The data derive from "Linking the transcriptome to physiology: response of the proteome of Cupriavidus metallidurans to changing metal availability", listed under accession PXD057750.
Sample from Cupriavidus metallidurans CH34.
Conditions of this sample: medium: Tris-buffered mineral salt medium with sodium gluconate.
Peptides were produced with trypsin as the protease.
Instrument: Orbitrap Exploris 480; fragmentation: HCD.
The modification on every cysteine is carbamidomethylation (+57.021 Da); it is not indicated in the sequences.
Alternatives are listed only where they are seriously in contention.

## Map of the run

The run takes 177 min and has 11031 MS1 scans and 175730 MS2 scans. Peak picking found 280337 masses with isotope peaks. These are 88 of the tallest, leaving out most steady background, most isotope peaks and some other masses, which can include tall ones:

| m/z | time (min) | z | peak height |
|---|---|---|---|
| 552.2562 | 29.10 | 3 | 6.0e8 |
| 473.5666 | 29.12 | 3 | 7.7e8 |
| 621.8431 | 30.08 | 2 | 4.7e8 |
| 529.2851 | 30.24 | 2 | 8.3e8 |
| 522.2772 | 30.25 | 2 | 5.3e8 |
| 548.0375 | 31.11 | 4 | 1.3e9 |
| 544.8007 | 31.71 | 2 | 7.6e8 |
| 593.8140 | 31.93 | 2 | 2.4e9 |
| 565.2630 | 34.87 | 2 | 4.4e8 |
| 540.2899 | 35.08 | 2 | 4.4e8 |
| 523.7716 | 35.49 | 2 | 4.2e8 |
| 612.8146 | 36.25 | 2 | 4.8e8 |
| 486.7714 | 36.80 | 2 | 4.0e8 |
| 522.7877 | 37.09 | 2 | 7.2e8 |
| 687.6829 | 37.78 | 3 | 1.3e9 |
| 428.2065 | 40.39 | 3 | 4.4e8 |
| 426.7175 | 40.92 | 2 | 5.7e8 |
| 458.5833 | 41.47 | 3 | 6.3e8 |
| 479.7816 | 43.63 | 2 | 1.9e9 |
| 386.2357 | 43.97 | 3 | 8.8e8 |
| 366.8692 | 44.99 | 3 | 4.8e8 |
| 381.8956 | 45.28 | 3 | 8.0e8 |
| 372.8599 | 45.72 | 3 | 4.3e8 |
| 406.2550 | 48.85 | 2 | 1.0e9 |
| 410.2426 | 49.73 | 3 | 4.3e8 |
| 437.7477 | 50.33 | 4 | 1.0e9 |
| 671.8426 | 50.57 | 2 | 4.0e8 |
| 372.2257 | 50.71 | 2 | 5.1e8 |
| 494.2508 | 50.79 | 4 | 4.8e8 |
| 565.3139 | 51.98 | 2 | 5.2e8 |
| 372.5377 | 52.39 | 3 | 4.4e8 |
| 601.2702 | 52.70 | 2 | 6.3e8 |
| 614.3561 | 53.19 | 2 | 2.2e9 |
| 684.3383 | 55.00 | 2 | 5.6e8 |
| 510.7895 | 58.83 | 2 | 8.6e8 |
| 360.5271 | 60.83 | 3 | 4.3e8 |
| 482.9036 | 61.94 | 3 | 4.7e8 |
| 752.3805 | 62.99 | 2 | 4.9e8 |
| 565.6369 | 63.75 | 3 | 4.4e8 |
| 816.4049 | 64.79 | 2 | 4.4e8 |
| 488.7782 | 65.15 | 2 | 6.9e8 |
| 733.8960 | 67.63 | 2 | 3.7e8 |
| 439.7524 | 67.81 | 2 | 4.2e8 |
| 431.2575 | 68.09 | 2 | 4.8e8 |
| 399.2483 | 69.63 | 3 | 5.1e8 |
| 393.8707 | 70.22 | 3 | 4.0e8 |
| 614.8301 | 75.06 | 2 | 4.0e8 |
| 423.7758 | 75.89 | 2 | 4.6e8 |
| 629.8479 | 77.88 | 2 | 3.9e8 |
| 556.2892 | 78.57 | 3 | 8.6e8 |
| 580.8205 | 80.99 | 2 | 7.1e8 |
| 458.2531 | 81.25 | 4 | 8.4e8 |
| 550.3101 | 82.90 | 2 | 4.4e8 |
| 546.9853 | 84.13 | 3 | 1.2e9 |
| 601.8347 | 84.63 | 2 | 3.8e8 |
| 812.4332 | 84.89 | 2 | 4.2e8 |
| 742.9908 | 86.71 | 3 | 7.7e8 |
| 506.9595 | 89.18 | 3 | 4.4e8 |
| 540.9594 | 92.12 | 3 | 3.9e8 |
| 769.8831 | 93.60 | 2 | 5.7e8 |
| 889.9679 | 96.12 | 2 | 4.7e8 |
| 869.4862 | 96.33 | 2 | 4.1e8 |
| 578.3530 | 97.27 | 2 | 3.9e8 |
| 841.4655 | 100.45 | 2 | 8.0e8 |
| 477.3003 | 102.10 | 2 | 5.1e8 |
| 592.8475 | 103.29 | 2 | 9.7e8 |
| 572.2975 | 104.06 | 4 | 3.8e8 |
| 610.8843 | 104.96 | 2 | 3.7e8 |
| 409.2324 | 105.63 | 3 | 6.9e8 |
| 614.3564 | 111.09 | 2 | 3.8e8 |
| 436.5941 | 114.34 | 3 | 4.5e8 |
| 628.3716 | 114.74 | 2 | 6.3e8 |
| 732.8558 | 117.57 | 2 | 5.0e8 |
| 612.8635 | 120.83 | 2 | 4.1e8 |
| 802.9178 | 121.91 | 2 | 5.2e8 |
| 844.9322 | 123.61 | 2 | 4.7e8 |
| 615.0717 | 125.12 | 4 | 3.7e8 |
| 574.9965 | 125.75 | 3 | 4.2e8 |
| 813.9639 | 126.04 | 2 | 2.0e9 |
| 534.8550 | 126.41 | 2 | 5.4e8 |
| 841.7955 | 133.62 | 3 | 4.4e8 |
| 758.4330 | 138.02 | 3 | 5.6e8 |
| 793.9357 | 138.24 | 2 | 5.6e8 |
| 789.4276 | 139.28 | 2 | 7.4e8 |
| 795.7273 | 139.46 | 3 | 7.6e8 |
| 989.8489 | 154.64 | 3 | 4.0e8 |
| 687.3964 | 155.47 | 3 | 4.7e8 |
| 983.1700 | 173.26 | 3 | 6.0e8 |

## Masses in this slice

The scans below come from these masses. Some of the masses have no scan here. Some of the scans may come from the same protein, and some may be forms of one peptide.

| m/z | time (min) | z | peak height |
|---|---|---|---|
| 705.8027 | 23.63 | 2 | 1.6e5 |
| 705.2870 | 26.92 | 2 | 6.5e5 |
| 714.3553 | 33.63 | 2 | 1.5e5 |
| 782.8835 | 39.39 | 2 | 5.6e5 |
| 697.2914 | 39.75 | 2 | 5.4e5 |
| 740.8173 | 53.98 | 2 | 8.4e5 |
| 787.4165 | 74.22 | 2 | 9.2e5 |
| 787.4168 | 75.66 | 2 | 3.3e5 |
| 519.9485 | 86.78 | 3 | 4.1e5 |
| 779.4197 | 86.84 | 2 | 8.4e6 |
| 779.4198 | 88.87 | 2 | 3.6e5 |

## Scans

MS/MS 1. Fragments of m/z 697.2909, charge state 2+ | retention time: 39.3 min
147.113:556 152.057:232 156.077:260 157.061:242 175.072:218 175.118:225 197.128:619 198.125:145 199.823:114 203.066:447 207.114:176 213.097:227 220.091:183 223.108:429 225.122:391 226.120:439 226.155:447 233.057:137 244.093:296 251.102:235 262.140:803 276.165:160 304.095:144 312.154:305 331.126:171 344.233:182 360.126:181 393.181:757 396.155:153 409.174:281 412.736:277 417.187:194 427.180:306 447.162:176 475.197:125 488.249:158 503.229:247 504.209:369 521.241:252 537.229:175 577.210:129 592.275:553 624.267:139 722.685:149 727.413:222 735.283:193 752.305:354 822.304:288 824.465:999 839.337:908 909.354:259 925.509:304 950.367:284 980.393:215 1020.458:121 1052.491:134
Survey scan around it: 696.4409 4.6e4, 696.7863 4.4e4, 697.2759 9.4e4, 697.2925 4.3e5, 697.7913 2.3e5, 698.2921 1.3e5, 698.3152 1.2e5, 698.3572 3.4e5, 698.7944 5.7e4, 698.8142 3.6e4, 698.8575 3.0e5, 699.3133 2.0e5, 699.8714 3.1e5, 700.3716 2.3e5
Marked peaks: 147.113 y1 +K; 262.140 y2 +D; 393.181 y3 +M; 521.241 y4 +Q; 592.275 y5 +A; 752.305 y6 +C; 839.337 y7 +S; 225.122 b2 +(-17.03)-QL; 312.154 b3 +S; 427.180 b4 +D; 503.229 y4-H2O; 504.209 y4-NH3; 735.283 y6-NH3; 822.304 y7-NH3; 950.367 y8-NH3; 475.197 y8-H2O^2; 207.114 b2-H2O; 409.174 b4-H2O; 537.229 b5-H2O; 624.267 b6-H2O; 197.128 a2; 175.072 int SD-CO; 203.066 int SD; 244.093 int DQ; 331.126 int SDQ; 447.162 int QSCA
Leading candidate: (-17.03)-QLSDQSCAQMDK (prob. 0.99)
Source protein: Peptidase M48, Ste24p (yggG, Q1LJF4)

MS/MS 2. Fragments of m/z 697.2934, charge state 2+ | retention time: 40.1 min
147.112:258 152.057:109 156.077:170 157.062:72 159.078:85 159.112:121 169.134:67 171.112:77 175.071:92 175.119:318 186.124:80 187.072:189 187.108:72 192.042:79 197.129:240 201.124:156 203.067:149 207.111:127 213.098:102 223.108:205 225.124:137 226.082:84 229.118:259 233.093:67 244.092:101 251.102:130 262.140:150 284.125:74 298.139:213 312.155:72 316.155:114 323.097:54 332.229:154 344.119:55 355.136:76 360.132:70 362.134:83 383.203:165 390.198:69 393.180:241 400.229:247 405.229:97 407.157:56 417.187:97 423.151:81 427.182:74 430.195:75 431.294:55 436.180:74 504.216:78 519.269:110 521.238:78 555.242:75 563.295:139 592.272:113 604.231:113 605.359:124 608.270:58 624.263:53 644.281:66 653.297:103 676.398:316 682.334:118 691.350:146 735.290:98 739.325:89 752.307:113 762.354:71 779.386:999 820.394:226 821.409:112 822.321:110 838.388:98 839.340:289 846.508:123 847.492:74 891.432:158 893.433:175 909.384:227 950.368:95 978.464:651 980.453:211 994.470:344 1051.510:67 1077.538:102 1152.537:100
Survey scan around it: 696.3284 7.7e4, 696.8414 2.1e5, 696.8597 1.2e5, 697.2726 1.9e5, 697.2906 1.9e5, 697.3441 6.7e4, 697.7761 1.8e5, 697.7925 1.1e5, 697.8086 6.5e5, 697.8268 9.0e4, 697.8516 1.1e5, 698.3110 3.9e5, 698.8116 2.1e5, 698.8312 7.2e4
The same precursor as scan 1. The peaks in common include that scan's b4, y1, y2, y3, y4, y5, y6 and y7.
Marked peaks: 147.112 y1 +K; 262.140 y2 +D; 393.180 y3 +M; 521.238 y4 +Q; 592.272 y5 +A; 752.307 y6 +C; 839.340 y7 +S; 225.124 b2 +(-17.03)-QL; 312.155 b3 +S; 427.182 b4 +D; 555.242 b5 +Q; 504.216 y4-NH3; 735.290 y6-NH3; 822.321 y7-NH3; 950.368 y8-NH3; 207.111 b2-H2O; 624.263 b6-H2O; 197.129 a2
Leading candidate: (-17.03)-QLSDQSCAQMDK (prob. 0.90)
Source protein: Peptidase M48, Ste24p (yggG, Q1LJF4)
Probably mixed in: LDSVSAEQYPGAR (2+, m/z 696.84): 175.119 y1; 229.118 b2; 400.229 y4; 563.295 y5; 691.350 y6; 820.394 y7; 891.432 y8; 978.464 y9; 1077.538 y10

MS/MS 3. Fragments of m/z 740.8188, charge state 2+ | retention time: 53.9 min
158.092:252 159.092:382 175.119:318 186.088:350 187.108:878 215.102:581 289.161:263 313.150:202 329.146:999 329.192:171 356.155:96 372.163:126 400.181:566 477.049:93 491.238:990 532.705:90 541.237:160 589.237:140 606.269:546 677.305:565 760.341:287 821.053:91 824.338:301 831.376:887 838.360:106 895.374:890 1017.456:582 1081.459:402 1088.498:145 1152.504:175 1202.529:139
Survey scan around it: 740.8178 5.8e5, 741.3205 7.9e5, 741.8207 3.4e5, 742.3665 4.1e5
Marked peaks: 175.119 y1 +R; 491.238 y4 +GCV; 606.269 y5 +N(+0.98); 677.305 y6 +A; 824.338 y7 +M(+15.99); 895.374 y8 +A; 1081.459 y9 +W; 541.237 y9^2; 1152.504 y10 +A; 215.102 b2 +DV; 329.146 b3 +N; 400.181 b4 +A; 158.092 y1-NH3; 589.237 y5-NH3; 760.341 y7-CH4SO; 831.376 y8-CH4SO; 1017.456 y9-CH4SO; 1088.498 y10-CH4SO; 187.108 a2; 186.088 int NA; 159.092 imm. W
Leading candidate: DVNAWAM(+15.99)AN(+0.98)GCVR (prob. 0.99)
Source protein: Peptidase M48, Ste24p (yggG, Q1LJF4)

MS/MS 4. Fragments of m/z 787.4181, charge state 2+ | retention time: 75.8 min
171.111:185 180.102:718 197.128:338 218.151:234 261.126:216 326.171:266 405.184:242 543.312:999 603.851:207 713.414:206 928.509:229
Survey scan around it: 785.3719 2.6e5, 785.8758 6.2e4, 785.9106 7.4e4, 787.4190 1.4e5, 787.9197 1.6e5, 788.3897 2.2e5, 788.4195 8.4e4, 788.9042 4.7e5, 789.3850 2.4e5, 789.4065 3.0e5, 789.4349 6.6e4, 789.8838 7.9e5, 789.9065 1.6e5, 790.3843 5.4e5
Marked peaks: 218.151 y2 +AK; 543.312 y5 +PLD; 713.414 y7 +GL; 928.509 y9 +NT; 261.126 b2 +IM(+15.99); 405.184 b4 +SG; 197.128 b2-CH4SO; 171.111 int GL; 326.171 int PLD
Leading candidate: IM(+15.99)SGLQNTGLPLDAK (prob. 0.90)
Source protein: Peptidase M48, Ste24p (yggG, Q1LJF4)

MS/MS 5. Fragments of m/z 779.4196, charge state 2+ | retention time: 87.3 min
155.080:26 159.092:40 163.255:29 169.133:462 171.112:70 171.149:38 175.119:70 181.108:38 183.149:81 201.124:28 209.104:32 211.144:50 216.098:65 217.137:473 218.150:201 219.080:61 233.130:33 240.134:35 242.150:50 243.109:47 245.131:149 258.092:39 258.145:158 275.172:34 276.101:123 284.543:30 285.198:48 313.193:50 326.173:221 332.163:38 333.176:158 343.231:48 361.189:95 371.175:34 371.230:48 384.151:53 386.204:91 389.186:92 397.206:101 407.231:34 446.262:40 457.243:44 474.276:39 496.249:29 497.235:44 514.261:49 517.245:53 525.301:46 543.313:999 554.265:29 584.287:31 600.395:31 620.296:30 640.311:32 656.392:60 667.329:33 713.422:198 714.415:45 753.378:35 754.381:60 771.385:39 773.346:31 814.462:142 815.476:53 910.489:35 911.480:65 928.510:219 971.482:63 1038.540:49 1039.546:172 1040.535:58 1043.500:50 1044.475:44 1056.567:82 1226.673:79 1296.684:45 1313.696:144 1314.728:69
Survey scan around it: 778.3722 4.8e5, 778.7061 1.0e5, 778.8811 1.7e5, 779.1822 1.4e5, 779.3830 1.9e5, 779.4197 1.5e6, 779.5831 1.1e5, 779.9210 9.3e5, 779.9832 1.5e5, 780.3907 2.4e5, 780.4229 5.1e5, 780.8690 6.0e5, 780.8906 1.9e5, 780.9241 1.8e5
Compared with scan 4, the neutral mass is about 16.00 Da lighter. The peaks in common include scan 4's y2, y5, y7 and y9. Shifted by that mass: that scan's b2 to 245.131, b4 to 389.186.
Marked peaks: 218.150 y2 +AK; 333.176 y3 +D; 446.262 y4 +L; 543.313 y5 +P; 656.392 y6 +L; 713.422 y7 +G; 814.462 y8 +T; 928.510 y9 +N; 1056.567 y10 +Q; 1226.673 y12 +GL; 1313.696 y13 +S; 245.131 b2 +IM; 332.163 b3 +S; 389.186 b4 +G; 201.124 y2-NH3; 525.301 y5-H2O; 910.489 y9-H2O; 911.480 y9-NH3; 1039.546 y10-NH3; 1296.684 y13-NH3; 371.175 b4-H2O; 217.137 a2; 361.189 a4; 171.112 int GL; 183.149 int LP-CO; 211.144 int LP; 216.098 int NT; 219.080 int MS; 240.134 int SGL-H2O; 242.150 int LQ; 243.109 int QN; 258.092 int MSG-H2O; 258.145 int SGL; 276.101 int MSG; 326.173 int PLD; 386.204 int SGLQ; 397.206 int PLDA; 457.243 int LQNT
Leading candidate: IMSGLQNTGLPLDAK (prob. 0.99)
Source protein: Peptidase M48, Ste24p (yggG, Q1LJF4)

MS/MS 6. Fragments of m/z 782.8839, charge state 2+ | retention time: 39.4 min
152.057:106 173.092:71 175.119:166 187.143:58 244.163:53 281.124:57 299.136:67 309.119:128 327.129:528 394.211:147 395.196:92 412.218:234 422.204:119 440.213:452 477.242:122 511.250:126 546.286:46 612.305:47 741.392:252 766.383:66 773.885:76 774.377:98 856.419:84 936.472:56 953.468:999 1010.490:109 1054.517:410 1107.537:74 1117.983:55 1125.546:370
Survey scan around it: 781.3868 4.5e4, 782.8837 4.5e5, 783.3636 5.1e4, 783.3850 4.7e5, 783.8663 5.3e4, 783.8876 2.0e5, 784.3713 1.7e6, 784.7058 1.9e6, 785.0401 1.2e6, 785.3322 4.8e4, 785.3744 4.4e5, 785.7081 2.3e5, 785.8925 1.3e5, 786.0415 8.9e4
Marked peaks: 175.119 y1 +R; 741.392 y6; 856.419 y7 +D; 953.468 y8 +P; 477.242 y8^2; 1054.517 y9 +T; 1125.546 y10 +A; 327.129 b3 +(-17.03)-QNT; 440.213 b4 +L; 511.250 b5 +A; 612.305 b6 +T; 1107.537 y10-H2O; 309.119 b3-H2O; 422.204 b4-H2O; 299.136 a3; 412.218 a4; 773.885 p-H2O^2; 774.377 p-NH3^2; 173.092 int AT
Leading candidate: (-17.03)-QNTLATPDSTYSKR (prob. 0.99)
Source protein: Peptidase M48, Ste24p (yggG, Q1LJF4)

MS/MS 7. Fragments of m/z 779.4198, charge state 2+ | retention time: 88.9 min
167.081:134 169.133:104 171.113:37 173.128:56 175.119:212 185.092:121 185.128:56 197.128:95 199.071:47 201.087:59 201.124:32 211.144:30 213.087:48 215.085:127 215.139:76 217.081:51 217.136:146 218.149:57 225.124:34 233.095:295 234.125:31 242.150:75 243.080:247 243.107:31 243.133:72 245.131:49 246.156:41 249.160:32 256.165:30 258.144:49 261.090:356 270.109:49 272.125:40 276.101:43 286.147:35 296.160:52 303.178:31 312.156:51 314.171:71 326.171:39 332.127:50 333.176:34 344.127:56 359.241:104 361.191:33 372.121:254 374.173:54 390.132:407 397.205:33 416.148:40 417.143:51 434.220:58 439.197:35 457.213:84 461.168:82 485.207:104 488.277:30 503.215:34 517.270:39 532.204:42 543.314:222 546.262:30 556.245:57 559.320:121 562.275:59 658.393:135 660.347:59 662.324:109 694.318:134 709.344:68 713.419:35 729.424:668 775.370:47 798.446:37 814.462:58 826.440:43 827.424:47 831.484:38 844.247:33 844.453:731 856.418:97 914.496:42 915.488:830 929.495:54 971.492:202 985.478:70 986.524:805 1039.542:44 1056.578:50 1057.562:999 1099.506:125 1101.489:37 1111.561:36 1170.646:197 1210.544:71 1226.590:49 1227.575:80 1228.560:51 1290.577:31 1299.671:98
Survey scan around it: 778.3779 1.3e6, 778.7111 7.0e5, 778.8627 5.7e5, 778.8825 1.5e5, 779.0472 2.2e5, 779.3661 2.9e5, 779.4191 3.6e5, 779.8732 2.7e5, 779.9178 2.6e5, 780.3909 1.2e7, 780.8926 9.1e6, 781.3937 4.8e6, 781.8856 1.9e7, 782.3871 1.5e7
The same precursor as scan 5, but 2 min later. Recurring here: scan 5's b2, y2, y3, y5, y7 and y8.
Marked peaks: 218.149 y2 +AK; 333.176 y3 +D; 543.314 y5 +PL; 713.419 y7 +GL; 814.462 y8 +T; 245.131 b2 +IM; 201.124 y2-NH3; 1039.542 y10-NH3; 217.136 a2
Leading candidate: IMSGLQNTGLPLDAK (prob. 0.90)
Source protein: Peptidase M48, Ste24p (yggG, Q1LJF4)

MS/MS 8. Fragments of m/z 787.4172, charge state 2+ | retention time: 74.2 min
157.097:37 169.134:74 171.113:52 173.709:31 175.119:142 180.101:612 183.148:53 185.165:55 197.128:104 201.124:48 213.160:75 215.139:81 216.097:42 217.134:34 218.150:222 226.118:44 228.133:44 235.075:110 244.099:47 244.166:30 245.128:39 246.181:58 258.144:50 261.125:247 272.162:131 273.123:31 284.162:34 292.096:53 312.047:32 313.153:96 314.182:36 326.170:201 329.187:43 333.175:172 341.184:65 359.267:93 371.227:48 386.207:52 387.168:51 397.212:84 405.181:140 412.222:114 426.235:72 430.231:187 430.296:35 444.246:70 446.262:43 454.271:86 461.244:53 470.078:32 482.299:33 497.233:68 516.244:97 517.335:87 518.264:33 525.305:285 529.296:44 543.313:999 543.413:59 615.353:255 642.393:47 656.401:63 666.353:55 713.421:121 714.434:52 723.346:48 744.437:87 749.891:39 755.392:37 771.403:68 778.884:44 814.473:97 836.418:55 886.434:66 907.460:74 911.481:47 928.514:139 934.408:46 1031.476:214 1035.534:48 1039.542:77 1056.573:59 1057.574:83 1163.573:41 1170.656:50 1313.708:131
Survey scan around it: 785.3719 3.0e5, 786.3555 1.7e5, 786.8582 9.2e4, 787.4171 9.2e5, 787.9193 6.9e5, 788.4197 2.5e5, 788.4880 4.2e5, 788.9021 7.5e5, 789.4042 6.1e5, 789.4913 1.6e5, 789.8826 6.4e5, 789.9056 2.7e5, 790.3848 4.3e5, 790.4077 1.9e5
Same precursor as scan 4, but 2 min earlier. The peaks in common include that scan's b2, b4, y2, y5, y7 and y9.
Marked peaks: 218.150 y2 +AK; 333.175 y3 +D; 446.262 y4 +L; 543.313 y5 +P; 656.401 y6 +L; 713.421 y7 +G; 814.473 y8 +T; 928.514 y9 +N; 1056.573 y10 +Q; 1313.708 y13 +SGL; 261.125 b2 +IM(+15.99); 405.181 b4 +SG; 518.264 b5 +L; 201.124 y2-NH3; 525.305 y5-H2O; 911.481 y9-NH3; 1039.542 y10-NH3; 197.128 b2-CH4SO; 284.162 b3-CH4SO; 341.184 b4-CH4SO; 387.168 b4-H2O; 258.144 int SGL; 272.162 int TGL; 292.096 int M(+15.99)SG; 326.170 int PLD; 386.207 int SGLQ; 397.212 int PLDA
Leading candidate: IM(+15.99)SGLQNTGLPLDAK (prob. 0.99)
Source protein: Peptidase M48, Ste24p (yggG, Q1LJF4)

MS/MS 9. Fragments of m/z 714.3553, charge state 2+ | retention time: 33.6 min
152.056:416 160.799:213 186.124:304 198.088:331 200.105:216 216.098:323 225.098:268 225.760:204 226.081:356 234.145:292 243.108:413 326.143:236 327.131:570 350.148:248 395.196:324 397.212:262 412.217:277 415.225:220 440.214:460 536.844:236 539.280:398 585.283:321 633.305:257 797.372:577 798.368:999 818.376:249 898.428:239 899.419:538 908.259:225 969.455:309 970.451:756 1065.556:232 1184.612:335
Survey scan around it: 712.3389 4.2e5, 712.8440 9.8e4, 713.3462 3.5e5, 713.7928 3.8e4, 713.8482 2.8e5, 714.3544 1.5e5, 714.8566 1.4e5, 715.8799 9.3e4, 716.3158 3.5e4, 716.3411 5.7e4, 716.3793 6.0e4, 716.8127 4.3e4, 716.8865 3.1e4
Marked peaks: 234.145 y2 +SK; 397.212 y3 +Y; 585.283 y5 +ST; 797.372 y7 +PD; 898.428 y8 +T; 969.455 y9 +A; 243.108 b2 +QN; 225.098 b2-H2O; 226.081 b2-NH3; 326.143 b3-H2O; 327.131 b3-NH3; 440.214 b4-NH3; 970.451 y9 isotope
Leading candidate: QNTLATPDSTYSK selected as M+2 (prob. 0.90)
Source protein: Peptidase M48, Ste24p (yggG, Q1LJF4)

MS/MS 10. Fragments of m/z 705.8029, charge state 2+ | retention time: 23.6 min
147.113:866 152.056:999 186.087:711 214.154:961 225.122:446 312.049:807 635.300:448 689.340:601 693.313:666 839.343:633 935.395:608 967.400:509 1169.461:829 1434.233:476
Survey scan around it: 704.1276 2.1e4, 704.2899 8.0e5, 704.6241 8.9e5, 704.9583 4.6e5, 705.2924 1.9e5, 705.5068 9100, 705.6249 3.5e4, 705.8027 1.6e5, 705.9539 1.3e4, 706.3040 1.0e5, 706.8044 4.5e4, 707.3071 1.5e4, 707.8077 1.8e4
Marked peaks: 147.113 y1 +K; 839.343 y7; 967.400 y8 +Q; 1169.461 y10 +SD; 225.122 b2-NH3; 214.154 a2
Leading candidate: QLSDQSCAQMDK (prob. 0.90)
Source protein: Peptidase M48, Ste24p (yggG, Q1LJF4)

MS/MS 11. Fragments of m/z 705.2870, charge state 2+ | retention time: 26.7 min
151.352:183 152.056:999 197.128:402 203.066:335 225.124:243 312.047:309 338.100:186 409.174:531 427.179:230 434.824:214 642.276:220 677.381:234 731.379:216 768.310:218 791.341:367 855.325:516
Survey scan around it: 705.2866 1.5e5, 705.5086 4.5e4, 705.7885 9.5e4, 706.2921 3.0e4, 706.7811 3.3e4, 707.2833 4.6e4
Against scan 2, the neutral mass is about 15.99 Da heavier. Recurring here: that scan's b2 and b4. Moved by the same mass: that scan's y3 to 409.174, y6 to 768.310, y7 to 855.325.
Marked peaks: 409.174 y3 +M(+15.99)DK; 768.310 y6 +CAQ; 855.325 y7 +S; 225.124 b2 +(-17.03)-QL; 427.179 b4 +SD; 642.276 b6 +QS; 197.128 a2; 203.066 int SD
Leading candidate: (-17.03)-QLSDQSCAQM(+15.99)DK (prob. 0.90)
Source protein: Peptidase M48, Ste24p (yggG, Q1LJF4)

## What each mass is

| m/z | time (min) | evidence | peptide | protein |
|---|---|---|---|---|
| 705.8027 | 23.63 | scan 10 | QLSDQSCAQMDK | yggG |
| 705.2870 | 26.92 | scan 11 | (-17.03)-QLSDQSCAQM(+15.99)DK | yggG |
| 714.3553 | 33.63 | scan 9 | QNTLATPDSTYSK selected as M+2 | yggG |
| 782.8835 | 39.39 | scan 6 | (-17.03)-QNTLATPDSTYSKR | yggG |
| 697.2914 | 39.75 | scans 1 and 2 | (-17.03)-QLSDQSCAQMDK | yggG |
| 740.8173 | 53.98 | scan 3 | DVNAWAM(+15.99)AN(+0.98)GCVR | yggG |
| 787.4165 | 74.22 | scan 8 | IM(+15.99)SGLQNTGLPLDAK | yggG |
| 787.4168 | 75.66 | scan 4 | IM(+15.99)SGLQNTGLPLDAK | yggG |
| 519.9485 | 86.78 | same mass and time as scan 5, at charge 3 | IMSGLQNTGLPLDAK | yggG |
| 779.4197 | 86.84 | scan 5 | IMSGLQNTGLPLDAK | yggG |
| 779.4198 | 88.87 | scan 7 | IMSGLQNTGLPLDAK | yggG |

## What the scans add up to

- Scans 1, 2, 3, 4, 5, 6, 7, 8, 9, 10 and 11: 5 peptides of Peptidase M48, Ste24p (yggG, Q1LJF4). These scans cover residues 48-73, 77-91 and 97-109 of its 249 residues.